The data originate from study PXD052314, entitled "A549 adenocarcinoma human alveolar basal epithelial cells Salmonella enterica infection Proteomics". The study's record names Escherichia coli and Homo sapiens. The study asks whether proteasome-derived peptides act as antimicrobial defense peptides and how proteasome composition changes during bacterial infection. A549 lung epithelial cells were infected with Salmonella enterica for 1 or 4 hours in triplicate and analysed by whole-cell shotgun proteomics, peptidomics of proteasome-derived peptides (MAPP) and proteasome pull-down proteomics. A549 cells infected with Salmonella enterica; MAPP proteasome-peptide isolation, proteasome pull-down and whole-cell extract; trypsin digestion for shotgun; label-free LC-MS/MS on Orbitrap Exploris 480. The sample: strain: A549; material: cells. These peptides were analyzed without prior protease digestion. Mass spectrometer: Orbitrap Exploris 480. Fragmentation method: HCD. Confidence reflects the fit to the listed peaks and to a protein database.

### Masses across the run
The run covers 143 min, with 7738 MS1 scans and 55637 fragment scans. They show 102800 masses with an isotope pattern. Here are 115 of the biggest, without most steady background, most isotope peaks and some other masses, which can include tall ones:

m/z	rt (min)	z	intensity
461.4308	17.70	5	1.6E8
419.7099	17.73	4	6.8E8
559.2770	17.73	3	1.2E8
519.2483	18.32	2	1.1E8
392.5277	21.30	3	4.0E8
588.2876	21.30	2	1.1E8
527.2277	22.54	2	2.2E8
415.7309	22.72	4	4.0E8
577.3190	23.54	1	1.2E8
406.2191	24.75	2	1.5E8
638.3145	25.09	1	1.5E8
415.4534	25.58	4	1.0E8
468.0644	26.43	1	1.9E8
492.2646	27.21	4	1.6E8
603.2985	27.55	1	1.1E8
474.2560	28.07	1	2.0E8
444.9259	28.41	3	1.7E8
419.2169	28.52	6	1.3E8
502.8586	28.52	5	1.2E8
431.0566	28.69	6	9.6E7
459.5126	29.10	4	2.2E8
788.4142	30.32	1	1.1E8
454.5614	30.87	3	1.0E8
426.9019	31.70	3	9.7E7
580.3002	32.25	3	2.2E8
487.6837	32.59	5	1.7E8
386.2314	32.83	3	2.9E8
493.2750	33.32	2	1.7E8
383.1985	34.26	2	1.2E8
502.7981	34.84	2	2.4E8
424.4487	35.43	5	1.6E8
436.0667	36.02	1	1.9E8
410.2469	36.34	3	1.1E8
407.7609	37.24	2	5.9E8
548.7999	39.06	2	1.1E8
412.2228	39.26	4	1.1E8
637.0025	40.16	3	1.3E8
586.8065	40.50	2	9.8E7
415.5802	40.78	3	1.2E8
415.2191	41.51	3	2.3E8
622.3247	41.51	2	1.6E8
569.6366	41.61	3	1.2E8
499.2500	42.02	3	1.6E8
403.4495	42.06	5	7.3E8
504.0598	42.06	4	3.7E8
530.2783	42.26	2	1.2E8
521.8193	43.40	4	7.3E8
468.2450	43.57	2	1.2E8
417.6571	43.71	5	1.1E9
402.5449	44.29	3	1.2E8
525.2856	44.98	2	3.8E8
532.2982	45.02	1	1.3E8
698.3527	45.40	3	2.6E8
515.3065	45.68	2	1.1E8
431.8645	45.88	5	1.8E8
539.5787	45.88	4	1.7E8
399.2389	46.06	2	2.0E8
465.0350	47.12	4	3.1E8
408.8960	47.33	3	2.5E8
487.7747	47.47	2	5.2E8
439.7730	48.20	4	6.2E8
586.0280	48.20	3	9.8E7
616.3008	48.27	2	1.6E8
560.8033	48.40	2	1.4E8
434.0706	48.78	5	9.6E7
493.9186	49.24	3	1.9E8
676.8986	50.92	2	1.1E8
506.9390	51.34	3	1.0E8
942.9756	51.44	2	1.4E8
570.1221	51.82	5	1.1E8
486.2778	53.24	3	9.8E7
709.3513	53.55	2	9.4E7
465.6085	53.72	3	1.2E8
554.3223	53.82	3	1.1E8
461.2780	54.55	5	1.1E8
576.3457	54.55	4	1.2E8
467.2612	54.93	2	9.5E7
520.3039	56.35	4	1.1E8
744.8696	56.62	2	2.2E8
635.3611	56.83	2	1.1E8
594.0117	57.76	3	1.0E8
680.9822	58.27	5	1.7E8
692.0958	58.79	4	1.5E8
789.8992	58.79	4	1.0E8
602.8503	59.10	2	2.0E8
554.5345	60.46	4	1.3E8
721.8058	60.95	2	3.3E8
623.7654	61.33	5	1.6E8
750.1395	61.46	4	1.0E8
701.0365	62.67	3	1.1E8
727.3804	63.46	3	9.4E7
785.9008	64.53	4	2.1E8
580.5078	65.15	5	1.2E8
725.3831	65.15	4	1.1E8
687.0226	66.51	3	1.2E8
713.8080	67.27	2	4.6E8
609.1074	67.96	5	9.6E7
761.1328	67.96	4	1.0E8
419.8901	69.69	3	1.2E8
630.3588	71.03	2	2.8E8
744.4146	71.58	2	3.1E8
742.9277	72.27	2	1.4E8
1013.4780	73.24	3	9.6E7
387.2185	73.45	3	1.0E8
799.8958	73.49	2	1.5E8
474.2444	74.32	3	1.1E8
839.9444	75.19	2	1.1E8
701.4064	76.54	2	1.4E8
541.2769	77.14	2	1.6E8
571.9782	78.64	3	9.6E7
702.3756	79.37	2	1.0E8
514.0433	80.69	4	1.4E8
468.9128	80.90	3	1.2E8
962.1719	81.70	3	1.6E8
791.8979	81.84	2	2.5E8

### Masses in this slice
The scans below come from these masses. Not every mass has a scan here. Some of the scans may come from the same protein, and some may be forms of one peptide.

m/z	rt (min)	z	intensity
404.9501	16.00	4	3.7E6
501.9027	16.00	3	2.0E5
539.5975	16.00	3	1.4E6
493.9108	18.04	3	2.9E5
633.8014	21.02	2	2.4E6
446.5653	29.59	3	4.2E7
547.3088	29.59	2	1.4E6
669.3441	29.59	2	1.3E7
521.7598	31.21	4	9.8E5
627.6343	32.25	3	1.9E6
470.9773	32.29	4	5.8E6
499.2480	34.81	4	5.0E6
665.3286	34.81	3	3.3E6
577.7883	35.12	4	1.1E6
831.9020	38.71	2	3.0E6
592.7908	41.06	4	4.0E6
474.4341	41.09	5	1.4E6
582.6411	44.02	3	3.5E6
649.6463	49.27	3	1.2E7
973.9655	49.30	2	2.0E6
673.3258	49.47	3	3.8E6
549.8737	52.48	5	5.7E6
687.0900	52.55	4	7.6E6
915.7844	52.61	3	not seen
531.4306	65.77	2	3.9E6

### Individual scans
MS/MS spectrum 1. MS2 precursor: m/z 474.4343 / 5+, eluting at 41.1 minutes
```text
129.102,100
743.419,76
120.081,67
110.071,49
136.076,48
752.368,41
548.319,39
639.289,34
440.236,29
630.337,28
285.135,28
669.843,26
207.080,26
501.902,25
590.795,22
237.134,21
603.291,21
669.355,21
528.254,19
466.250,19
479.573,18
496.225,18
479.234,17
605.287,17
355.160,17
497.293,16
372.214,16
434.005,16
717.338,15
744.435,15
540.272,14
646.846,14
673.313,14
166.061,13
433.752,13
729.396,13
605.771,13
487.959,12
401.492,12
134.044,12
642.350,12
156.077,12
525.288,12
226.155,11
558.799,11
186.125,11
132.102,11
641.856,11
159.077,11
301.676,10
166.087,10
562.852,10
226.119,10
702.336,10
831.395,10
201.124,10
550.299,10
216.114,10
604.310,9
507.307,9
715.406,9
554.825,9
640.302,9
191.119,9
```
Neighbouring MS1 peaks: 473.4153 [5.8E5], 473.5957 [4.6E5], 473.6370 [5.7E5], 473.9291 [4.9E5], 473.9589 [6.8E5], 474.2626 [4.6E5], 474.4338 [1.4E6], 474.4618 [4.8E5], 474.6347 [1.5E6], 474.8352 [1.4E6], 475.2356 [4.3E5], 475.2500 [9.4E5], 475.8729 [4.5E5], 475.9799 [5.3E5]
Marked peaks: 156.077 = y1, 440.236 = y4, 603.291 = y5, 717.338 = y6, 831.395 = y7, 673.313 = y12++, 501.902 = y14+++, 285.135 = b2, 639.289 = b5, 752.368 = b6, 355.160 = int. PEQ, 110.071 = Imm-H, 120.081 = Imm-F, 136.076 = Imm-Y
Leading candidate: FHPEQLITGKEDAANNYARGH
Certainty: secure, 99%
From: Tubulin alpha-1B chain (TUBA1B, P68363) (or a close relative)

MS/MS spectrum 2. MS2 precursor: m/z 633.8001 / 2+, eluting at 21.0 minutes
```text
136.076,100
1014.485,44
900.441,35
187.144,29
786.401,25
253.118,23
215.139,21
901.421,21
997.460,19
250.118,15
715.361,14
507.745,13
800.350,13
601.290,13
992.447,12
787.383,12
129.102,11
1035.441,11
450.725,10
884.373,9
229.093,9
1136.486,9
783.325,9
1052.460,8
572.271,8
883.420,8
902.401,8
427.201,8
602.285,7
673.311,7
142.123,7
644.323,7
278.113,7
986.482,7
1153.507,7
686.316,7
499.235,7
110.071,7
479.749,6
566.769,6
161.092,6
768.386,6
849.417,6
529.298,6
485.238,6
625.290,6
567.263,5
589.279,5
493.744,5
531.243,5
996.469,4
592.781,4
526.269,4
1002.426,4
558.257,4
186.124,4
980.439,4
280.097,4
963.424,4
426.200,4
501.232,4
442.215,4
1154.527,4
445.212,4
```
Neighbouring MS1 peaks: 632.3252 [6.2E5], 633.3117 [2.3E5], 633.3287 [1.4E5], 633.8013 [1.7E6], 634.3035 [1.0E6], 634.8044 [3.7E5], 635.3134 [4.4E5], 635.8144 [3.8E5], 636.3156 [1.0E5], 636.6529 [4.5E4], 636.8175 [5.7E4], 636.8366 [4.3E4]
Marked peaks: 253.118 = y2, 1052.460 = y10, 1153.507 = y11, 215.139 = b2, 529.298 = b5, 644.323 = b6, 715.361 = b7, 786.401 = b8, 900.441 = b9, 450.725 = b9++, 1014.485 = b10, 507.745 = b10++, 589.279 = b11++, 1035.441 = y10-NH3, 1136.486 = y11-NH3, 768.386 = b8-H2O, 883.420 = b9-NH3, 442.215 = b9-NH3++, 996.469 = b10-H2O, 997.460 = b10-NH3, 499.235 = b10-NH3++, 187.144 = a2, 625.290 = precursor-NH3++, 186.124 = int. GK, 229.093 = int. NN, 250.118 = int. NY-CO, 278.113 = int. NY, 136.076 = Imm-Y
Leading candidate: ITGKEDAANNYA
Certainty: secure, 99%
From: Tubulin alpha-1B chain (TUBA1B, P68363) (or a close relative)

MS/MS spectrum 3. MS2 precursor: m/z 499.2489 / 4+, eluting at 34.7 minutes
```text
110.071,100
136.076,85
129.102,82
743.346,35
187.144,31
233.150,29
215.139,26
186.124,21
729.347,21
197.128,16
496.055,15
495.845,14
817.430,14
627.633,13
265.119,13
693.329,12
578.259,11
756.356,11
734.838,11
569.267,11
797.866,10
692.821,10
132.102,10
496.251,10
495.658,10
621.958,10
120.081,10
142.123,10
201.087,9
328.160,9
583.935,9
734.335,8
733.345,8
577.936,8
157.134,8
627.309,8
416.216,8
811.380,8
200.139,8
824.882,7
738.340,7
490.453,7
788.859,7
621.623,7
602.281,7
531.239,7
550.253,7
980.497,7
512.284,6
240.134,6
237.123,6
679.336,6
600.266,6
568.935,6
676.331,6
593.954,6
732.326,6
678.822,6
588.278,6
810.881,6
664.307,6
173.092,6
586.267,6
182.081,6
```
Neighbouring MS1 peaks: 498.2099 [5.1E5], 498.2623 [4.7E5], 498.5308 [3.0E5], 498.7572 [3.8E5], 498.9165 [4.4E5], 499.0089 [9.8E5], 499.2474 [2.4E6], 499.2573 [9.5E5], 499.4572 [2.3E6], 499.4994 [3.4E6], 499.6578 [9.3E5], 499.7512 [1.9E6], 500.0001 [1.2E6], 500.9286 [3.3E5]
Marked peaks: 132.102 = y1, 233.150 = y2, 817.430 = y7, 980.497 = y8, 733.345 = y13++, 797.866 = y14++, 593.954 = y16+++, 627.633 = y17+++, 215.139 = b2, 788.859 = y14-H2O++, 197.128 = b2-H2O, 187.144 = a2, 186.124 = int. GK, 237.123 = int. YT-CO, 265.119 = int. YT, 416.216 = int. TGKE, 110.071 = Imm-H, 136.076 = Imm-Y
Leading candidate: ITGKEDAANNYARGHYTI
Certainty: probable, 90%
From: Tubulin alpha-1B chain (TUBA1B, P68363) (or a close relative)

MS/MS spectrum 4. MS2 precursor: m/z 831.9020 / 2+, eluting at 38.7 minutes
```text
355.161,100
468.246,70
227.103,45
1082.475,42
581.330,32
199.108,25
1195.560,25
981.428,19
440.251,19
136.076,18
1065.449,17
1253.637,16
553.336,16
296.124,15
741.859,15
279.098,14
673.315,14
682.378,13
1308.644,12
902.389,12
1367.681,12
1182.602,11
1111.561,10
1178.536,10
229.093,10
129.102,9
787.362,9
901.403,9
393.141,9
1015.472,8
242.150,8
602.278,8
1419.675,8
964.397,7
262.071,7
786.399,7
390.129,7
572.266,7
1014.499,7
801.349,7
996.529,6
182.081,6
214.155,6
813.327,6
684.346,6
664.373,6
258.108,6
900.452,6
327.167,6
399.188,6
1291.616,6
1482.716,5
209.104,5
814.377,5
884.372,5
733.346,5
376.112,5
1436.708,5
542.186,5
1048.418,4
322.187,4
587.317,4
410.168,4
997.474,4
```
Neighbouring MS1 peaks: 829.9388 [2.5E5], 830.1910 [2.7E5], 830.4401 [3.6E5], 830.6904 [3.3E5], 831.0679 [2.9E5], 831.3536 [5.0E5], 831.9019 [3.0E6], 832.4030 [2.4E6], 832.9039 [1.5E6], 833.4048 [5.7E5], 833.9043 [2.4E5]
Marked peaks: 182.081 = y1, 296.124 = y2, 410.168 = y3, 981.428 = y9, 1082.475 = y10, 1195.560 = y11, 1308.644 = y12, 1436.708 = y13, 227.103 = b2, 355.161 = b3, 468.246 = b4, 581.330 = b5, 682.378 = b6, 996.529 = b9, 1111.561 = b10, 1182.602 = b11, 1253.637 = b12, 1367.681 = b13, 684.346 = b13++, 279.098 = y2-NH3, 393.141 = y3-NH3, 964.397 = y9-NH3, 1065.449 = y10-NH3, 1178.536 = y11-NH3, 1291.616 = y12-NH3, 1419.675 = y13-NH3, 664.373 = b6-H2O, 199.108 = a2, 327.167 = a3, 440.251 = a4, 553.336 = a5, 214.155 = int. QL-CO, 229.093 = int. NN, 242.150 = int. QL, 258.108 = int. EQ, 136.076 = Imm-Y
Leading candidate: PEQLITGKEDAANNY
Certainty: secure, 99%
From: Tubulin alpha-1B chain (TUBA1B, P68363) (or a close relative)

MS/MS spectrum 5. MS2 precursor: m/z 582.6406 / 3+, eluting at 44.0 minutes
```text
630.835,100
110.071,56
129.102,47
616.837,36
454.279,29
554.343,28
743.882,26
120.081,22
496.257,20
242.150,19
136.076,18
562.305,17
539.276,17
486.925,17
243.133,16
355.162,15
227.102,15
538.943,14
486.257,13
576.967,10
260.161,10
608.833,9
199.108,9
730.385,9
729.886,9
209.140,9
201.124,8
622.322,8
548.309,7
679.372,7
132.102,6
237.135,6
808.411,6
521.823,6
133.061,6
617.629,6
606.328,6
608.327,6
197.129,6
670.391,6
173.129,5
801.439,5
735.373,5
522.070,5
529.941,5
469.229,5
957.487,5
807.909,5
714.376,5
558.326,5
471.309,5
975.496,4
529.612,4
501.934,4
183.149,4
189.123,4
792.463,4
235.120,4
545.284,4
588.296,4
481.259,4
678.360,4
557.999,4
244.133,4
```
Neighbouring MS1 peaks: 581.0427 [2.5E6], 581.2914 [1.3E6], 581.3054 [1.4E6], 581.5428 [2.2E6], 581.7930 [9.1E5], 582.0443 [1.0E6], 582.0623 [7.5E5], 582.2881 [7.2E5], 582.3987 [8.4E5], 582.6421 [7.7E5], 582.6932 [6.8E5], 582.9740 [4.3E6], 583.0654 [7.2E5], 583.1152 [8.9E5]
Marked peaks: 132.102 = y1, 260.161 = y2, 486.257 = y4, 562.305 = b9++, 630.835 = b10++, 743.882 = b12++, 807.909 = b13++, 242.150 = y2-H2O, 243.133 = y2-NH3, 469.229 = y4-NH3, 622.322 = b10-NH3++, 735.373 = b12-NH3++, 576.967 = precursor-NH3+++, 199.108 = int. PE-CO, 227.102 = int. PE, 235.120 = int. HP, 355.162 = int. PEQ, 110.071 = Imm-H, 120.081 = Imm-F, 136.076 = Imm-Y, 808.411 = b13++ 13C
Leading candidate: RTGTYRQLFHPEQL
Certainty: probable, 90%
From: Tubulin alpha-1B chain (TUBA1B, P68363) (or a close relative)

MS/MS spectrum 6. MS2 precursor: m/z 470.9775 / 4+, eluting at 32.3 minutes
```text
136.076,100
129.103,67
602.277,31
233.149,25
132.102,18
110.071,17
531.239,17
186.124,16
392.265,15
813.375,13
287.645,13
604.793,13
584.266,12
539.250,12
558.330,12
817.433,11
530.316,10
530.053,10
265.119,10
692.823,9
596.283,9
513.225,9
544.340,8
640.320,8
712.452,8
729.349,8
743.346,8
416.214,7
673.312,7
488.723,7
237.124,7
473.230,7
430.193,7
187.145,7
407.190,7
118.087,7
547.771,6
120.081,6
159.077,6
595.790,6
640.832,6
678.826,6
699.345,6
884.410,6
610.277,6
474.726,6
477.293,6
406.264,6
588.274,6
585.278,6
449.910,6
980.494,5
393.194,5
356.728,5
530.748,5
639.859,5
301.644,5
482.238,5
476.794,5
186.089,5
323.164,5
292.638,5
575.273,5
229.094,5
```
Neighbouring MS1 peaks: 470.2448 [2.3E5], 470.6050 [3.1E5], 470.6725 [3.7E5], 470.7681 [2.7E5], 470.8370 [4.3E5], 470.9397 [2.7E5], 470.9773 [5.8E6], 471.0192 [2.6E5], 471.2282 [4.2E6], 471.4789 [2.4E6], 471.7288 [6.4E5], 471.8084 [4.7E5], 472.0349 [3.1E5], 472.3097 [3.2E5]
Compared with scan 3, the neutral mass is about 113.09 Da lighter. Recurring here: scan 3's y1, y2, y7 and y8.
Marked peaks: 132.102 = y1, 233.149 = y2, 817.433 = y7, 980.494 = y8, 547.771 = y9++, 604.793 = y10++, 640.320 = y11++, 159.077 = b2, 416.214 = b4, 531.239 = b5, 602.277 = b6, 301.644 = b6++, 673.312 = b7, 743.346 = b14++, 482.238 = y8-NH3++, 595.790 = y10-H2O++, 596.283 = y10-NH3++, 513.225 = b5-H2O, 584.266 = b6-H2O, 292.638 = b6-H2O++, 186.124 = int. GK, 229.094 = int. NN, 237.124 = int. YT-CO, 265.119 = int. YT, 430.193 = int. GKED, 110.071 = Imm-H, 136.076 = Imm-Y
Leading candidate: TGKEDAANNYARGHYTI
Certainty: secure, 99%
From: Tubulin alpha-1B chain (TUBA1B, P68363) (or a close relative)

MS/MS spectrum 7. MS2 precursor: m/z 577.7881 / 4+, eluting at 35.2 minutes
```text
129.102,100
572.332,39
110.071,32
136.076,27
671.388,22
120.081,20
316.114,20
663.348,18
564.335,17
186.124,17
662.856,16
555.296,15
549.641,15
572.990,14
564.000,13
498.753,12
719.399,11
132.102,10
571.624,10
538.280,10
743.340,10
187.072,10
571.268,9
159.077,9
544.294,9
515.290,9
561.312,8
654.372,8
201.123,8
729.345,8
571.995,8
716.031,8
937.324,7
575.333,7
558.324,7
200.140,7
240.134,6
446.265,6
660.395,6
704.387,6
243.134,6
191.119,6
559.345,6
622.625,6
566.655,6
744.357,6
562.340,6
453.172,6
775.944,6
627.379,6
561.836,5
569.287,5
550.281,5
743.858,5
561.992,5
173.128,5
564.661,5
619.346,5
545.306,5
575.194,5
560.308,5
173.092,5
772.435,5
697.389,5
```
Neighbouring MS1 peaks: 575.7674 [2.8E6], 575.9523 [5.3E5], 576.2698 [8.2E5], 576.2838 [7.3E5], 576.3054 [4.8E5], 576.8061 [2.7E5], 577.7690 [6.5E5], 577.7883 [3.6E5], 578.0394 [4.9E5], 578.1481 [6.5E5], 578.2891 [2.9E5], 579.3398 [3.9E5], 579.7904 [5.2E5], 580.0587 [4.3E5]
Compared with scan 6, this peptide measures about 427.24 Da heavier. Shared peaks include scan 6's b2, b14++ and y1. Moved by the same mass: scan 6's y2 to 660.395 (y6 here).
Marked peaks: 132.102 = y1, 446.265 = y4, 559.345 = y5, 660.395 = y6, 159.077 = b2, 743.340 = b14++, 243.134 = y2-H2O, 110.071 = Imm-H, 136.076 = Imm-Y
Leading candidate: TGKEDAANNYARGHYTIGKEI
Certainty: probable, 90%
From: Tubulin alpha-1B chain (TUBA1B, P68363) (or a close relative)

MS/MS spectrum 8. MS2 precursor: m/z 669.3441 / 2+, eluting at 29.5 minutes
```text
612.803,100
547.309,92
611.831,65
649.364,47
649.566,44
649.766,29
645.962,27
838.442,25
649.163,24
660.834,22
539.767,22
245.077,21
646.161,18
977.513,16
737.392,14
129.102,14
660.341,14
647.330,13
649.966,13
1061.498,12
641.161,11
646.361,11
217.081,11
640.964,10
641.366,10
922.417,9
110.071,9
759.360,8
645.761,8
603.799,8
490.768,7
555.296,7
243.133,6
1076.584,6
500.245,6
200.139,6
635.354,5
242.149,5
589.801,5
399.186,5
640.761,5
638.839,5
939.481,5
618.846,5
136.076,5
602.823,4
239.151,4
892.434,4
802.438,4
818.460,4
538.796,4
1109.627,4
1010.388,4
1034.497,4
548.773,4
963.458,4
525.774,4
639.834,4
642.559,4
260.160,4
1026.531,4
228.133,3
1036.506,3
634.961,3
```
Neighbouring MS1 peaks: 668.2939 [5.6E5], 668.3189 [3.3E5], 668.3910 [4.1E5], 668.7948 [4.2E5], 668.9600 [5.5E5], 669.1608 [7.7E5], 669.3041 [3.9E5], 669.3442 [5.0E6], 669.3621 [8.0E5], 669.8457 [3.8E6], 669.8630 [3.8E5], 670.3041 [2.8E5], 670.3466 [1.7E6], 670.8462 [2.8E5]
Marked peaks: 260.160 = y2, 737.392 = y6, 838.442 = y7, 547.309 = y9++, 611.831 = y10++, 245.077 = b2, 500.245 = b4, 759.360 = b7, 922.417 = b8, 539.767 = b9++, 603.799 = b10++, 242.149 = y2-H2O, 243.133 = y2-NH3, 977.513 = y8-NH3, 1076.584 = y9-NH3, 538.796 = y9-NH3++, 602.823 = y10-H2O++, 1061.498 = b9-NH3, 217.081 = a2, 660.341 = precursor-H2O++, 660.834 = precursor-NH3++, 136.076 = Imm-Y
Leading candidate: DEVRTGTYRQL
Certainty: secure, 99%
From: Tubulin alpha-1B chain (TUBA1B, P68363) (or a close relative)

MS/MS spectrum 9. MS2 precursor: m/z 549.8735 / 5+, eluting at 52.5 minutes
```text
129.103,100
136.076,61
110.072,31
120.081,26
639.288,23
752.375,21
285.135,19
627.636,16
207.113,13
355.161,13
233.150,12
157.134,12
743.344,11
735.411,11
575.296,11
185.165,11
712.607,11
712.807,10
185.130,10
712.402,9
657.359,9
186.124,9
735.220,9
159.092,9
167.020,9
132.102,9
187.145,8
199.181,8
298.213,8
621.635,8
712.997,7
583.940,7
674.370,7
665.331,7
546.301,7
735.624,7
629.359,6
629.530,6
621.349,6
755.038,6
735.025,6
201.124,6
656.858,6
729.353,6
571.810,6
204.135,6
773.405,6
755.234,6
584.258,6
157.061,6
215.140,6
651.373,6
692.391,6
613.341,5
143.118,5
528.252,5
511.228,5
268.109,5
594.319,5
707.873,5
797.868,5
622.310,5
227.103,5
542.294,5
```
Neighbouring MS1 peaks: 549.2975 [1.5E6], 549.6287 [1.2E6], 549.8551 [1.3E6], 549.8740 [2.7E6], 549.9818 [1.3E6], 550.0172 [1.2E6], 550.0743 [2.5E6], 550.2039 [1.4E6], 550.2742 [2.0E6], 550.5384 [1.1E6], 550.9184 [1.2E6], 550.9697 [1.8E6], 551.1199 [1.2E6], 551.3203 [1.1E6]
Relative to scan 1, the neutral mass is about 377.20 Da heavier. Shared peaks include scan 1's b2, b5 and b6. Shifted by that mass, divided by the ion's charge: scan 1's y14+++ to 627.636 (y17+++ here).
Marked peaks: 132.102 = y1, 233.150 = y2, 797.868 = y14++, 627.636 = y17+++, 665.331 = y18+++, 285.135 = b2, 511.228 = b4, 639.288 = b5, 752.375 = b6, 215.140 = y2-H2O, 355.161 = int. PEQ, 110.072 = Imm-H, 120.081 = Imm-F, 136.076 = Imm-Y
Leading candidate: FHPEQLITGKEDAANNYARGHYTI
Certainty: probable, 90%
From: Tubulin alpha-1B chain (TUBA1B, P68363) (or a close relative)

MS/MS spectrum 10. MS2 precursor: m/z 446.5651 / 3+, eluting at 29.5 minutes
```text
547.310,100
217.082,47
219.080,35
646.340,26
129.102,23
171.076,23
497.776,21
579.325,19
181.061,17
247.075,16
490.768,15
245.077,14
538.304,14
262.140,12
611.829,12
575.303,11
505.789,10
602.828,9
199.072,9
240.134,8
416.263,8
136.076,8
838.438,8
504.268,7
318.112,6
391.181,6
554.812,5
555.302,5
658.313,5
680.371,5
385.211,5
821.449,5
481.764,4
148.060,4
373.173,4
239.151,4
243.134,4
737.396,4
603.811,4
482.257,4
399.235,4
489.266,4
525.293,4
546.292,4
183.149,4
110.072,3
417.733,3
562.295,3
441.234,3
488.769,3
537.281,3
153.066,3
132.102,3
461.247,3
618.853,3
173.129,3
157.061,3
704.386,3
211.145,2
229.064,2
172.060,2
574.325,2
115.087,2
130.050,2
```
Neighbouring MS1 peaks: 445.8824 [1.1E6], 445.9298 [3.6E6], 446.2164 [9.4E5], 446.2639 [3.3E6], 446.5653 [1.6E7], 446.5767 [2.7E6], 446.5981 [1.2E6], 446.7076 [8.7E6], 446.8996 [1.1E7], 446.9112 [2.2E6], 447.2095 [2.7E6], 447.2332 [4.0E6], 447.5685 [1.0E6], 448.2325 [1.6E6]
Same neutral mass as scan 8, at another charge and at about the same time. Shared peaks include scan 8's b2, y6, y7, y9++ and y10++.
Marked peaks: 132.102 = y1, 416.263 = y3, 579.325 = y4, 680.371 = y5, 737.396 = y6, 838.438 = y7, 497.776 = y8++, 547.310 = y9++, 611.829 = y10++, 245.077 = b2, 658.313 = b6, 243.134 = y2-NH3, 399.235 = y3-NH3, 562.295 = y4-NH3, 488.769 = y8-H2O++, 489.266 = y8-NH3++, 538.304 = y9-H2O++, 602.828 = y10-H2O++, 217.082 = a2, 136.076 = Imm-Y
Leading candidate: DEVRTGTYRQL
Certainty: secure, 99%
From: Tubulin alpha-1B chain (TUBA1B, P68363) (or a close relative)

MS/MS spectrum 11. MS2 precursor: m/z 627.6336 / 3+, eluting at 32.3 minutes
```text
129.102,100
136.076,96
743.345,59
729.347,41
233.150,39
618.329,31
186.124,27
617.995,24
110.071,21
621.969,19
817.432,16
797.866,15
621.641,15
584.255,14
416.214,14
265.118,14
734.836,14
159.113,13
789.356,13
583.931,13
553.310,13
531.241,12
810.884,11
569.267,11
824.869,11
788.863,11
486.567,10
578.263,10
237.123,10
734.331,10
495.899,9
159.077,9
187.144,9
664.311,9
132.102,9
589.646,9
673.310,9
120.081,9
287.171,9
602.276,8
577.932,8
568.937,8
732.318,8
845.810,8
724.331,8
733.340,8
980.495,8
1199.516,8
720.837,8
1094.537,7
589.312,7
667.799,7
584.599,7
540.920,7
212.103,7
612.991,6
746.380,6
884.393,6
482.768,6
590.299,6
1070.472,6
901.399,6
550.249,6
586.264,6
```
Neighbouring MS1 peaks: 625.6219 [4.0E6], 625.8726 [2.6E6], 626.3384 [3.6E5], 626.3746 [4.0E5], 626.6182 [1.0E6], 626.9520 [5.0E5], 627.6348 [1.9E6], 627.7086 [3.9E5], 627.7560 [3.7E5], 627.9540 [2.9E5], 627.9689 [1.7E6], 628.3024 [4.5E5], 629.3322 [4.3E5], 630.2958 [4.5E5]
The same neutral mass as scan 6, in a different charge state and at about the same time. Recurring here: that scan's b5, b6, b7, b14++, y1, y2, y7 and y8.
Marked peaks: 132.102 = y1, 233.150 = y2, 817.432 = y7, 980.495 = y8, 1094.537 = y9, 733.340 = y13++, 797.866 = y14++, 159.077 = b2, 287.171 = b3, 416.214 = b4, 531.241 = b5, 602.276 = b6, 673.310 = b7, 901.399 = b9, 743.345 = b14++, 824.869 = b15++, 788.863 = y14-H2O++, 789.356 = y14-NH3++, 734.836 = b14-NH3++, 186.124 = int. GK, 237.123 = int. YT-CO, 265.118 = int. YT, 110.071 = Imm-H, 136.076 = Imm-Y
Leading candidate: TGKEDAANNYARGHYTI
Certainty: secure, 99%
From: Tubulin alpha-1B chain (TUBA1B, P68363) (or a close relative)

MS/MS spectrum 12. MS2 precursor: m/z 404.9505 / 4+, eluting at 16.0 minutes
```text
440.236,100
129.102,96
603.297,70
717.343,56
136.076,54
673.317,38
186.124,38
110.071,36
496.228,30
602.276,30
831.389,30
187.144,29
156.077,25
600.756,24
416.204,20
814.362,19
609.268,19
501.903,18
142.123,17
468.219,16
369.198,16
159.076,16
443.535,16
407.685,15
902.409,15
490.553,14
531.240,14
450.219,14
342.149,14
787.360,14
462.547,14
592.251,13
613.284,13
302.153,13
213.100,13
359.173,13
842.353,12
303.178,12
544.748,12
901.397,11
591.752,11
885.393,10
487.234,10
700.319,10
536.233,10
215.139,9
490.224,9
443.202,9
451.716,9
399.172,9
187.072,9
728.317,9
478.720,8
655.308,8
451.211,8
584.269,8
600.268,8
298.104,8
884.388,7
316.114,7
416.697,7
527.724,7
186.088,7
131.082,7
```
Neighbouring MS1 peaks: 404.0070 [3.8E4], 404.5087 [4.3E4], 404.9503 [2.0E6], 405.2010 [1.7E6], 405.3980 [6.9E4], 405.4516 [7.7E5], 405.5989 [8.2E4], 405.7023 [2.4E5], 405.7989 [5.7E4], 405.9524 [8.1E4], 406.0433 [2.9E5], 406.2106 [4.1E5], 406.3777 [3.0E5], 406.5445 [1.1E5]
Relative to scan 3, the neutral mass is about 377.19 Da lighter. Shared peaks include that scan's b2. Moved by the same mass, divided by the ion's charge: scan 3's y7 to 440.236 (y4 here), y8 to 603.297 (y5 here), y13++ to 544.748 (y10++ here), y14++ to 609.268 (y11++ here), y16+++ to 468.219 (y13+++ here).
Marked peaks: 156.077 = y1, 213.100 = y2, 369.198 = y3, 440.236 = y4, 603.297 = y5, 302.153 = y5++, 717.343 = y6, 359.173 = y6++, 831.389 = y7, 451.716 = y8++, 487.234 = y9++, 544.748 = y10++, 609.268 = y11++, 673.317 = y12++, 468.219 = y13+++, 501.903 = y14+++, 215.139 = b2, 700.319 = y6-NH3, 814.362 = y7-NH3, 407.685 = y7-NH3++, 885.393 = y8-NH3, 443.202 = y8-NH3++, 478.720 = y9-NH3++, 536.233 = y10-NH3++, 600.268 = y11-H2O++, 600.756 = y11-NH3++, 187.144 = a2, 131.082 = int. TG-CO, 159.076 = int. TG, 186.088 = int. AN, 186.124 = int. GK, 187.072 = int. DA, 298.104 = int. EDA-H2O, 316.114 = int. EDA, 110.071 = Imm-H, 136.076 = Imm-Y
Leading candidate: ITGKEDAANNYARGH
Certainty: secure, 99%
From: Tubulin alpha-1B chain (TUBA1B, P68363) (or a close relative)

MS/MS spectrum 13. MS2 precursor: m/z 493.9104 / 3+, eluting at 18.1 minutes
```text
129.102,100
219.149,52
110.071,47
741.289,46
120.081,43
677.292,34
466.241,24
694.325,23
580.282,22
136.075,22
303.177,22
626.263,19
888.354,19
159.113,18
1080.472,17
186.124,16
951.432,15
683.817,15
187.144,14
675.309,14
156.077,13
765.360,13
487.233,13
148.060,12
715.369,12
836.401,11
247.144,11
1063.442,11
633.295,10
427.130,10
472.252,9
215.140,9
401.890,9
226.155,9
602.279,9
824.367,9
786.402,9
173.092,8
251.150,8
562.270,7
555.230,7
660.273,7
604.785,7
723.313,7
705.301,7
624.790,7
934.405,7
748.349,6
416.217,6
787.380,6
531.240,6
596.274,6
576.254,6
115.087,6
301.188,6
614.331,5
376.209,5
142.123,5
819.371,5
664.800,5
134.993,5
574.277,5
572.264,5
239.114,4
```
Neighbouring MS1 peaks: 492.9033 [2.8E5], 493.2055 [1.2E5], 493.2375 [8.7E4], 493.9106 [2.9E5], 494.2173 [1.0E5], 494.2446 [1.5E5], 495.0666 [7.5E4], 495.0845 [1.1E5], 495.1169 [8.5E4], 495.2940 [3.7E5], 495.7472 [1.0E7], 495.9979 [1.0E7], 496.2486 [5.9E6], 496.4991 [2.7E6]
Compared with scan 12, this peptide measures about 137.06 Da lighter. Recurring here: that scan's b2. Shifted by that mass, divided by the ion's charge: that scan's y4 to 303.177 (y3 here), y5 to 466.241 (y4 here), y6 to 580.282 (y5 here), y7 to 694.325 (y6 here), y12++ to 604.785 (y11++ here).
Marked peaks: 303.177 = y3, 466.241 = y4, 580.282 = y5, 694.325 = y6, 765.360 = y7, 836.401 = y8, 951.432 = y9, 1080.472 = y10, 604.785 = y11++, 633.295 = y12++, 683.817 = y13++, 215.140 = b2, 715.369 = b7, 786.402 = b8, 624.790 = b12++, 677.292 = y6-NH3, 748.349 = y7-NH3, 819.371 = y8-NH3, 934.405 = y9-NH3, 1063.442 = y10-NH3, 596.274 = y11-NH3++, 675.309 = y13-NH3++, 187.144 = a2, 416.217 = int. TGKE, 136.075 = Imm-Y
Leading candidate: ITGKEDAANNYARG
Certainty: secure, 99%
From: Tubulin alpha-1B chain (TUBA1B, P68363) (or a close relative)

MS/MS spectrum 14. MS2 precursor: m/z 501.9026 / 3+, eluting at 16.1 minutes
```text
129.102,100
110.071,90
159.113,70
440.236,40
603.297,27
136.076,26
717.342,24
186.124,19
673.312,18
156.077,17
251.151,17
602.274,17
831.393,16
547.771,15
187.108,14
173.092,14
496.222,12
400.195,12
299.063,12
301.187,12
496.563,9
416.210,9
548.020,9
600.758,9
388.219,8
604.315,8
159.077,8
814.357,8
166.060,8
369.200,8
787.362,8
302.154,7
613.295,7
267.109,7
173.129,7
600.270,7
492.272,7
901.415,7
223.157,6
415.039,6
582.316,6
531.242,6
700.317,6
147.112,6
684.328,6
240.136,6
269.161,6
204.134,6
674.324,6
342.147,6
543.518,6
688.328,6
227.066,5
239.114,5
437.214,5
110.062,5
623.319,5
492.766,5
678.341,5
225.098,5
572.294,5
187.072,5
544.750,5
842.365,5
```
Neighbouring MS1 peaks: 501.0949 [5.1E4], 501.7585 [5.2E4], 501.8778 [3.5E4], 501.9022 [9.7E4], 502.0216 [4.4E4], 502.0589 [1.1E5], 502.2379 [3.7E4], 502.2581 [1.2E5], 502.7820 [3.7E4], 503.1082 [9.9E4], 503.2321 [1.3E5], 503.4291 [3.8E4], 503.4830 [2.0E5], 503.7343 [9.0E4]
Compared with scan 12, the neutral mass is about 113.09 Da lighter. Recurring here: that scan's y1, y3, y4, y5, y5++, y6, y7 and y10++.
Marked peaks: 156.077 = y1, 369.200 = y3, 440.236 = y4, 603.297 = y5, 302.154 = y5++, 717.342 = y6, 831.393 = y7, 544.750 = y10++, 159.077 = b2, 416.210 = b4, 531.242 = b5, 602.274 = b6, 673.312 = b7, 787.362 = b8, 901.415 = b9, 700.317 = y6-NH3, 814.357 = y7-NH3, 600.270 = y11-H2O++, 600.758 = y11-NH3++, 269.161 = b3-H2O, 388.219 = a4, 496.222 = precursor-NH3+++, 186.124 = int. GK, 187.072 = int. DA, 110.071 = Imm-H, 136.076 = Imm-Y
Leading candidate: TGKEDAANNYARGH
Certainty: secure, 99%
From: Tubulin alpha-1B chain (TUBA1B, P68363) (or a close relative)

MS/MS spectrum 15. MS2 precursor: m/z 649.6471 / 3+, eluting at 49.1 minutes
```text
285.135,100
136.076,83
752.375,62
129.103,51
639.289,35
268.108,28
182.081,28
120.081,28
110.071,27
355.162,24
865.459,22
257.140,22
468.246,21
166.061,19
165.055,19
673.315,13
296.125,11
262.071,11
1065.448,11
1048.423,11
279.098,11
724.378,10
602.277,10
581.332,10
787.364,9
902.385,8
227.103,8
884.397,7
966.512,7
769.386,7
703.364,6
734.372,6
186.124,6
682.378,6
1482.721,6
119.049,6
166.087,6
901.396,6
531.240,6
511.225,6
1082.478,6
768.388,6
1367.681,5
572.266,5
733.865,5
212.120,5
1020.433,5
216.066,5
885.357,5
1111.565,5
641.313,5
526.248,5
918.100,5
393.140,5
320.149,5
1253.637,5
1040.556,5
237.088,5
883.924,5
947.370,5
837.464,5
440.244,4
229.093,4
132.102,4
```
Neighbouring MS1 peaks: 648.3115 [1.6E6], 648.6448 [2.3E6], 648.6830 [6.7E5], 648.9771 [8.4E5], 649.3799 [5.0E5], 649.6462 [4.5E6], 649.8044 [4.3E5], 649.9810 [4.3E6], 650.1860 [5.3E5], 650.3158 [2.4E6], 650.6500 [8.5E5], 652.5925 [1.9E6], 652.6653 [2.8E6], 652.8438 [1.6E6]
Against scan 4, the neutral mass is about 284.13 Da heavier. Recurring here: that scan's y1, y2 and y10. Moved by the same mass: scan 4's b3 to 639.289 (b5 here), b4 to 752.375 (b6 here), b5 to 865.459 (b7 here), b6 to 966.512 (b8 here).
Marked peaks: 182.081 = y1, 296.125 = y2, 1082.478 = y10, 285.135 = b2, 639.289 = b5, 320.149 = b5++, 752.375 = b6, 865.459 = b7, 966.512 = b8, 733.865 = b13++, 769.386 = b14++, 279.098 = y2-NH3, 393.140 = y3-NH3, 1065.448 = y10-NH3, 257.140 = a2, 724.378 = a6, 837.464 = a7, 186.124 = int. GK, 227.103 = int. PE, 229.093 = int. NN, 355.162 = int. PEQ, 468.246 = int. PEQL, 581.332 = int. PEQLI, 682.378 = int. PEQLIT, 110.071 = Imm-H, 120.081 = Imm-F, 136.076 = Imm-Y, 734.372 = b13++ 13C
Leading candidate: FHPEQLITGKEDAANNY
Certainty: secure, 99%
From: Tubulin alpha-1B chain (TUBA1B, P68363) (or a close relative)

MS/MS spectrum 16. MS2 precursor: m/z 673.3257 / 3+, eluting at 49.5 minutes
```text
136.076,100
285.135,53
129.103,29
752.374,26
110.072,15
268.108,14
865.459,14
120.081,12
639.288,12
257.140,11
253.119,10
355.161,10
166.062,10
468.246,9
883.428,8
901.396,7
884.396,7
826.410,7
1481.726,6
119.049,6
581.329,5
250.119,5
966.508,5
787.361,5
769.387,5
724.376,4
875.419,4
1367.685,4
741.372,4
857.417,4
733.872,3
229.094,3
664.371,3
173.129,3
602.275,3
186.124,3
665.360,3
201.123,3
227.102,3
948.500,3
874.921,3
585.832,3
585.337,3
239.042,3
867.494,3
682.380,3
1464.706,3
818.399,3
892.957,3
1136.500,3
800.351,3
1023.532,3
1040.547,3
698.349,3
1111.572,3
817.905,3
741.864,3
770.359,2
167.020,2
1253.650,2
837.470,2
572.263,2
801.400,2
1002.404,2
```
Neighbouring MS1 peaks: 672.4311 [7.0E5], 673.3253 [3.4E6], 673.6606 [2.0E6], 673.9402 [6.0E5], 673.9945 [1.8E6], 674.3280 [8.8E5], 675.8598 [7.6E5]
Against scan 15, this peptide measures about 71.04 Da heavier. Recurring here: that scan's b2, b5, b6, b7, b8, b13++ and b14++. Moved by the same mass: that scan's y1 to 253.119 (y2 here).
Marked peaks: 253.119 = y2, 285.135 = b2, 639.288 = b5, 752.374 = b6, 865.459 = b7, 966.508 = b8, 1023.532 = b9, 698.349 = b12++, 733.872 = b13++, 769.387 = b14++, 826.410 = b15++, 883.428 = b16++, 948.500 = b8-H2O, 874.921 = b16-NH3++, 257.140 = a2, 724.376 = a6, 186.124 = int. GK, 227.102 = int. PE, 229.094 = int. NN, 355.161 = int. PEQ, 468.246 = int. PEQL, 581.329 = int. PEQLI, 682.380 = int. PEQLIT, 110.072 = Imm-H, 120.081 = Imm-F, 136.076 = Imm-Y, 875.419 = b16-NH3++ 13C
Leading candidate: FHPEQLITGKEDAANNYA
Certainty: secure, 99%
From: Tubulin alpha-1B chain (TUBA1B, P68363) (or a close relative)

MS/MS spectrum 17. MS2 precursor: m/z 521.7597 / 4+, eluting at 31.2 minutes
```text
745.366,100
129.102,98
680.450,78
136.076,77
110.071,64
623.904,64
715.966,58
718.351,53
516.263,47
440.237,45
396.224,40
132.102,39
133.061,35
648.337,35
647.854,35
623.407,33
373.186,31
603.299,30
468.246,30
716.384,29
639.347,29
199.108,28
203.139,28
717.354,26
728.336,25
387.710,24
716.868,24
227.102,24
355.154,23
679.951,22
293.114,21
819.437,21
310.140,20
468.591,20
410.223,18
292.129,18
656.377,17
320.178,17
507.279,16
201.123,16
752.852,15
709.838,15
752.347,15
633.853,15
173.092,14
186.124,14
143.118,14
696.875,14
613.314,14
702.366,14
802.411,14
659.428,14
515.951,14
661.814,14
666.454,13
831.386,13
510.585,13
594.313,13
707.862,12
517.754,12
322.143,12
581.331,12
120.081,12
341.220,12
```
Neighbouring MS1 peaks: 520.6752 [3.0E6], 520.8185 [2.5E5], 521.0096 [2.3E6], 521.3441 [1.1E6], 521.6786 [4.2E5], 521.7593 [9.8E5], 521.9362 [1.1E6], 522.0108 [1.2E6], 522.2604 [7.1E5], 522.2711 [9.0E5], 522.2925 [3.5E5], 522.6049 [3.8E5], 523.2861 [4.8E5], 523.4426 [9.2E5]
Compared with scan 1, this peptide measures about 284.13 Da lighter. Shared peaks include that scan's y4, y5 and y7. Moved by the same mass: that scan's b6 to 468.246 (b4 here).
Marked peaks: 440.237 = y4, 603.299 = y5, 831.386 = y7, 752.347 = y14++, 227.102 = b2, 468.246 = b4, 581.331 = b5, 199.108 = a2, 110.071 = Imm-H, 136.076 = Imm-Y, 752.852 = y14++ 13C
Leading candidate: PEQLITGKEDAANNYARGH
Certainty: probable, 90%
From: Tubulin alpha-1B chain (TUBA1B, P68363) (or a close relative)

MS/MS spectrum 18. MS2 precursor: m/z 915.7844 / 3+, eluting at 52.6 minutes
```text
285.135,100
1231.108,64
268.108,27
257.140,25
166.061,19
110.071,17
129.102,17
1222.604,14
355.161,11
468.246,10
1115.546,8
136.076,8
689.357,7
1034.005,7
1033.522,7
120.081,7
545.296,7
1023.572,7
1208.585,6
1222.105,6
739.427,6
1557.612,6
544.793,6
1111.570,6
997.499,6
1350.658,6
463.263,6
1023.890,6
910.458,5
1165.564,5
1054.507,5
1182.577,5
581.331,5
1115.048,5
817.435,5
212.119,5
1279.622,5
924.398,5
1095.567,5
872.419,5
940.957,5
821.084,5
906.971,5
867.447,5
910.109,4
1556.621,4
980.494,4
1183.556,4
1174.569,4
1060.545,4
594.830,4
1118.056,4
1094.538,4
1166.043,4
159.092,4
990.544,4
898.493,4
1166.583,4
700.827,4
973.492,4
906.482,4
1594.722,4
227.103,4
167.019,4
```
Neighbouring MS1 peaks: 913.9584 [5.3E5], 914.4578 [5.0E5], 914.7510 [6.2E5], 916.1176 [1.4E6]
Relative to scan 1, the neutral mass is about 377.20 Da heavier. Recurring here: that scan's b2. Shifted by that mass: scan 1's y4 to 817.435 (y7 here), y5 to 980.494 (y8 here), y6 to 1094.538 (y9 here), y7 to 1208.585 (y10 here).
Marked peaks: 817.435 = y7, 980.494 = y8, 1094.538 = y9, 1208.585 = y10, 1279.622 = y11, 1350.658 = y12, 1594.722 = y14, 940.957 = y17++, 997.499 = y18++, 1118.056 = y20++, 1182.577 = y21++, 1231.108 = y22++, 285.135 = b2, 1222.105 = y22-H2O++, 1222.604 = y22-NH3++, 1166.583 = b21-H2O++, 257.140 = a2, 910.109 = precursor-NH3+++, 227.103 = int. PE, 355.161 = int. PEQ, 468.246 = int. PEQL, 581.331 = int. PEQLI, 110.071 = Imm-H, 120.081 = Imm-F, 136.076 = Imm-Y
Leading candidate: FHPEQLITGKEDAANNYARGHYTI
Certainty: secure, 99%
From: Tubulin alpha-1B chain (TUBA1B, P68363) (or a close relative)

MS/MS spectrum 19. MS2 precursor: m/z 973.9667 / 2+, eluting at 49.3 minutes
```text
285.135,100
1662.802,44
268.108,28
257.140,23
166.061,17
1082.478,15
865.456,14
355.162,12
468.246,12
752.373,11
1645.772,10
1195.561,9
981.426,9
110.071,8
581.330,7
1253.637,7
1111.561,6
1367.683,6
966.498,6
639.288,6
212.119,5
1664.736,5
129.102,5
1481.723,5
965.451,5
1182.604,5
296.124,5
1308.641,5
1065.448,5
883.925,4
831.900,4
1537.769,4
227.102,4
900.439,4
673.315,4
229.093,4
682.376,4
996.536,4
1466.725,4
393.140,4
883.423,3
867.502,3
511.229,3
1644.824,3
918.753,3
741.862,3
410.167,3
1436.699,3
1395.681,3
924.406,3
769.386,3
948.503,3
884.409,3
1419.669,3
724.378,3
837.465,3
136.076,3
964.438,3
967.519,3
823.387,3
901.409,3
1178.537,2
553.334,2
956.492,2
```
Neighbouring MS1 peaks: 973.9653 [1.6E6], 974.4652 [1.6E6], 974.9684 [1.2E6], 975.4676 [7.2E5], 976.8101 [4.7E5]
The same neutral mass as scan 15, in a different charge state and at about the same time. Recurring here: that scan's b2, b5, b6, b7, b8, b14++, y2 and y10.
Marked peaks: 296.124 = y2, 410.167 = y3, 924.406 = y8, 981.426 = y9, 1082.478 = y10, 1195.561 = y11, 1308.641 = y12, 1436.699 = y13, 1662.802 = y15, 831.900 = y15++, 900.439 = y16++, 285.135 = b2, 511.229 = b4, 639.288 = b5, 752.373 = b6, 865.456 = b7, 966.498 = b8, 1395.681 = b12, 1466.725 = b13, 1537.769 = b14, 769.386 = b14++, 883.423 = b16++, 393.140 = y3-NH3, 1065.448 = y10-NH3, 1178.537 = y11-NH3, 1419.669 = y13-NH3, 1645.772 = y15-NH3, 823.387 = y15-NH3++, 948.503 = b8-H2O, 257.140 = a2, 724.378 = a6, 837.465 = a7, 965.451 = precursor-NH3++, 227.102 = int. PE, 229.093 = int. NN, 355.162 = int. PEQ, 468.246 = int. PEQL, 581.330 = int. PEQLI, 682.376 = int. PEQLIT, 110.071 = Imm-H, 136.076 = Imm-Y, 883.925 = b16++ 13C
Leading candidate: FHPEQLITGKEDAANNY
Certainty: secure, 99%
From: Tubulin alpha-1B chain (TUBA1B, P68363) (or a close relative)

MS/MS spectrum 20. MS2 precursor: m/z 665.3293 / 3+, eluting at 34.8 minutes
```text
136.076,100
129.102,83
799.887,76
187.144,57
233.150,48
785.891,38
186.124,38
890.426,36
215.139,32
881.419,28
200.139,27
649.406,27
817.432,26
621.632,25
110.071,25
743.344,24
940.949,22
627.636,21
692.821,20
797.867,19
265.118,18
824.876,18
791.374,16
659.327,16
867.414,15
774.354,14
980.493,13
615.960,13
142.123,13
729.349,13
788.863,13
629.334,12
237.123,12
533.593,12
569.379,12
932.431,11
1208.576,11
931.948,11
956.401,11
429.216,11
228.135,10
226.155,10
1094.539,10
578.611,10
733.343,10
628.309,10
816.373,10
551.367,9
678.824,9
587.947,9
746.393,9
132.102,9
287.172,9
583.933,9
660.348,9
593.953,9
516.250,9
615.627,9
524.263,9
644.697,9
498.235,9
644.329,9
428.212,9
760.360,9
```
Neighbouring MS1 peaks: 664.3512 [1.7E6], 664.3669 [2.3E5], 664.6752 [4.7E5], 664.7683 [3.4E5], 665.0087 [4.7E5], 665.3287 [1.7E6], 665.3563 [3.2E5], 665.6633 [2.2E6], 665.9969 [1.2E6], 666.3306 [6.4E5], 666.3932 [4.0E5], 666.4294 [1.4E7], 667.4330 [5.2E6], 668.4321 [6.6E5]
The same neutral mass as scan 3, at another charge and at about the same time. Shared peaks include scan 3's y1, y2, y7, y8, y13++, y14++, y16+++ and y17+++.
Marked peaks: 132.102 = y1, 233.150 = y2, 746.393 = y6, 817.432 = y7, 980.493 = y8, 1094.539 = y9, 1208.576 = y10, 733.343 = y13++, 797.867 = y14++, 890.426 = y16++, 593.953 = y16+++, 940.949 = y17++, 627.636 = y17+++, 215.139 = b2, 644.329 = b6, 799.887 = b15++, 881.419 = b16++, 931.948 = b17++, 788.863 = y14-H2O++, 932.431 = y17-NH3++, 791.374 = b15-NH3++, 187.144 = a2, 659.327 = precursor-H2O+++, 186.124 = int. GK, 237.123 = int. YT-CO, 265.118 = int. YT, 287.172 = int. TGK, 110.071 = Imm-H, 136.076 = Imm-Y
Leading candidate: ITGKEDAANNYARGHYTI
Certainty: secure, 99%
From: Tubulin alpha-1B chain (TUBA1B, P68363) (or a close relative)

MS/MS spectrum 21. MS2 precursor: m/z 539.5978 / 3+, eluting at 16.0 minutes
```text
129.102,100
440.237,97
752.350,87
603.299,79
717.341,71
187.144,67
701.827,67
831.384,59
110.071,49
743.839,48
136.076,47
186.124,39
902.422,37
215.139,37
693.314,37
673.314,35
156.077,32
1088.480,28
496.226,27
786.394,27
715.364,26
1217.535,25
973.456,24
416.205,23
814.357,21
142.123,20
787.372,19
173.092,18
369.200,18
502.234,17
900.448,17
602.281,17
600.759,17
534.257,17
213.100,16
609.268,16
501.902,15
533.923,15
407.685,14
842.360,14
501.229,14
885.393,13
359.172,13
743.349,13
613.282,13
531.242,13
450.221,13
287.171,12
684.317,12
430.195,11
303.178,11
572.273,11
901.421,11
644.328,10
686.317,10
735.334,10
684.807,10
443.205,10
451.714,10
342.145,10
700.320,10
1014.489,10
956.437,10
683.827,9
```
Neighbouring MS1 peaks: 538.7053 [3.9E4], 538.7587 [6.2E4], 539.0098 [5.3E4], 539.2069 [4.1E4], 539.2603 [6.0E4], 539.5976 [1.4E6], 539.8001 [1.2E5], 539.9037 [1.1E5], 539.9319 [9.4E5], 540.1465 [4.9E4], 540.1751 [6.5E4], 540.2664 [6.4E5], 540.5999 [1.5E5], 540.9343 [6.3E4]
The same neutral mass as scan 12, at another charge and at about the same time. The peaks in common include that scan's y5, y6, y6++, y7, y8++, y11++, y12++ and y14+++.
Marked peaks: 156.077 = y1, 213.100 = y2, 369.200 = y3, 440.237 = y4, 603.299 = y5, 717.341 = y6, 359.172 = y6++, 831.384 = y7, 902.422 = y8, 451.714 = y8++, 973.456 = y9, 1088.480 = y10, 1217.535 = y11, 609.268 = y11++, 673.314 = y12++, 701.827 = y13++, 752.350 = y14++, 501.902 = y14+++, 215.139 = b2, 644.328 = b6, 715.364 = b7, 786.394 = b8, 900.448 = b9, 1014.489 = b10, 700.320 = y6-NH3, 814.357 = y7-NH3, 407.685 = y7-NH3++, 885.393 = y8-NH3, 443.205 = y8-NH3++, 956.437 = y9-NH3, 600.759 = y11-NH3++, 693.314 = y13-NH3++, 743.349 = y14-H2O++, 743.839 = y14-NH3++, 187.144 = a2, 533.923 = precursor-NH3+++, 186.124 = int. GK, 287.171 = int. TGK, 430.195 = int. GKED, 110.071 = Imm-H, 136.076 = Imm-Y, 502.234 = y14+++ 13C, 534.257 = precursor-NH3+++ 13C
Leading candidate: ITGKEDAANNYARGH
Certainty: secure, 99%
From: Tubulin alpha-1B chain (TUBA1B, P68363) (or a close relative)

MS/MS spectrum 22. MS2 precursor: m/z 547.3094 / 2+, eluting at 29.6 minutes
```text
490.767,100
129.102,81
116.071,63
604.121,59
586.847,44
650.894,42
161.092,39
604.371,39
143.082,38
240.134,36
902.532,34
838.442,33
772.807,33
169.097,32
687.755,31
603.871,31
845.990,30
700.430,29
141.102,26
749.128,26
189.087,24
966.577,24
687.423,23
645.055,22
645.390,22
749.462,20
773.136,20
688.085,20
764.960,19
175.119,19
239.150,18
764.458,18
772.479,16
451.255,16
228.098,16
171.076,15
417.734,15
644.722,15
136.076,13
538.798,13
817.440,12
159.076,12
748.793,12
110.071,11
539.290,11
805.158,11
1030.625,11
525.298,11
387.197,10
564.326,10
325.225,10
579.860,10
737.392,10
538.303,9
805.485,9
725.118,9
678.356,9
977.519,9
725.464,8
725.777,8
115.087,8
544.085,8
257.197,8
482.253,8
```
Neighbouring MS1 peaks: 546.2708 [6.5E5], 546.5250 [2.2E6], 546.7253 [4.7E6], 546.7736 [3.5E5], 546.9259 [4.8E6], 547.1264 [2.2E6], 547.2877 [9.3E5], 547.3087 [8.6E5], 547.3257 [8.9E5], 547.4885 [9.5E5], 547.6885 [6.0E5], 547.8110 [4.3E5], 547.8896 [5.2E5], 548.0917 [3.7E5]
Compared with scan 8, the neutral mass is about 244.07 Da lighter. Recurring here: scan 8's y6 and y7. Shifted by that mass, divided by the ion's charge: scan 8's b8 to 678.356 (b6 here), b9++ to 417.734 (b7++ here).
Marked peaks: 737.392 = y6, 838.442 = y7, 678.356 = b6, 417.734 = b7++, 977.519 = y8-NH3, 239.150 = b2-NH3, 817.440 = b7-NH3, 538.303 = precursor-H2O++, 538.798 = precursor-NH3++, 136.076 = Imm-Y
Leading candidate: VRTGTYRQL
Certainty: probable, 90%
From: Tubulin alpha-1B chain (TUBA1B, P68363) (or a close relative)

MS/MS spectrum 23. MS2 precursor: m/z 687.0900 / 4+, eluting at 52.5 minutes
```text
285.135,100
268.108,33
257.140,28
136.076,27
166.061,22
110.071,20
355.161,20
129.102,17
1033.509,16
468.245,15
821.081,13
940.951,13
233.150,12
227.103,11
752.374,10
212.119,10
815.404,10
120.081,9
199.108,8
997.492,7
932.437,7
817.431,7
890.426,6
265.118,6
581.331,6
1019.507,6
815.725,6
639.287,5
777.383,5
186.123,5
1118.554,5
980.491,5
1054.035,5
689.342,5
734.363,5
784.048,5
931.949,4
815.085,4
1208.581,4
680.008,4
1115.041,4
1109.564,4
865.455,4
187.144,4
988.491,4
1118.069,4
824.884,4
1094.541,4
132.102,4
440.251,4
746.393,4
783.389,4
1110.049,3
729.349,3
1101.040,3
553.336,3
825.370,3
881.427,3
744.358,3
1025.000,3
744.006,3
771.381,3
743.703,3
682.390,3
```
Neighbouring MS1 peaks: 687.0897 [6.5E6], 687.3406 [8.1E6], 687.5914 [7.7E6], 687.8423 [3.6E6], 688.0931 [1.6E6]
The same neutral mass as scan 9, in a different charge state and at about the same time. Recurring here: that scan's b2, b5, b6, y1 and y2.
Marked peaks: 132.102 = y1, 233.150 = y2, 746.393 = y6, 817.431 = y7, 980.491 = y8, 1094.541 = y9, 1208.581 = y10, 890.426 = y16++, 940.951 = y17++, 997.492 = y18++, 1054.035 = y19++, 1118.069 = y20++, 821.081 = y22+++, 285.135 = b2, 639.287 = b5, 752.374 = b6, 865.455 = b7, 784.048 = b21+++, 881.427 = y16-H2O++, 931.949 = y17-H2O++, 932.437 = y17-NH3++, 988.491 = y18-H2O++, 734.363 = b6-H2O, 689.342 = b12-H2O++, 257.140 = a2, 186.123 = int. GK, 199.108 = int. PE-CO, 227.103 = int. PE, 265.118 = int. YT, 355.161 = int. PEQ, 468.245 = int. PEQL, 581.331 = int. PEQLI, 110.071 = Imm-H, 120.081 = Imm-F, 136.076 = Imm-Y
Leading candidate: FHPEQLITGKEDAANNYARGHYTI
Certainty: secure, 99%
From: Tubulin alpha-1B chain (TUBA1B, P68363) (or a close relative)

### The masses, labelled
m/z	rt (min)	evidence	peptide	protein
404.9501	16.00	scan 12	ITGKEDAANNYARGH	TUBA1B (or a close relative)
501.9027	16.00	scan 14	TGKEDAANNYARGH	TUBA1B (or a close relative)
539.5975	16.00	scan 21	ITGKEDAANNYARGH	TUBA1B (or a close relative)
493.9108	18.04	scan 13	ITGKEDAANNYARG	TUBA1B (or a close relative)
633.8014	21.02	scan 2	ITGKEDAANNYA	TUBA1B (or a close relative)
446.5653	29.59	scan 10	DEVRTGTYRQL	TUBA1B (or a close relative)
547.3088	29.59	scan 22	VRTGTYRQL	TUBA1B (or a close relative)
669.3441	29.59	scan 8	DEVRTGTYRQL	TUBA1B (or a close relative)
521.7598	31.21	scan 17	PEQLITGKEDAANNYARGH	TUBA1B (or a close relative)
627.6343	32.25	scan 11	TGKEDAANNYARGHYTI	TUBA1B (or a close relative)
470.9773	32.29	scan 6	TGKEDAANNYARGHYTI	TUBA1B (or a close relative)
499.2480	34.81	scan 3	ITGKEDAANNYARGHYTI	TUBA1B (or a close relative)
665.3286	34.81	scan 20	ITGKEDAANNYARGHYTI	TUBA1B (or a close relative)
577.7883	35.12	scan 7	TGKEDAANNYARGHYTIGKEI	TUBA1B (or a close relative)
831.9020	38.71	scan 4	PEQLITGKEDAANNY	TUBA1B (or a close relative)
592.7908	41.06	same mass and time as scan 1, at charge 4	FHPEQLITGKEDAANNYARGH	TUBA1B (or a close relative)
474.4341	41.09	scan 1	FHPEQLITGKEDAANNYARGH	TUBA1B (or a close relative)
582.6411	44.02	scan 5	RTGTYRQLFHPEQL	TUBA1B (or a close relative)
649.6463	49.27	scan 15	FHPEQLITGKEDAANNY	TUBA1B (or a close relative)
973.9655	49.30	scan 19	FHPEQLITGKEDAANNY	TUBA1B (or a close relative)
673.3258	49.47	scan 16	FHPEQLITGKEDAANNYA	TUBA1B (or a close relative)
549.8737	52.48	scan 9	FHPEQLITGKEDAANNYARGHYTI	TUBA1B (or a close relative)
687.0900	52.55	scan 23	FHPEQLITGKEDAANNYARGHYTI	TUBA1B (or a close relative)
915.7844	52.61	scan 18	FHPEQLITGKEDAANNYARGHYTI	TUBA1B (or a close relative)
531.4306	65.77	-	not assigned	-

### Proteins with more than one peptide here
- Scans 1, 2, 3, 4, 5, 6, 7, 8, 9, 10, 11, 12, 13, 14, 15, 16, 17, 18, 19, 20, 21, 22 and 23: 16 peptides of Tubulin alpha-1B chain (TUBA1B, P68363). These scans cover residues 76-114 of its 451 residues. Each could also come from a close relative.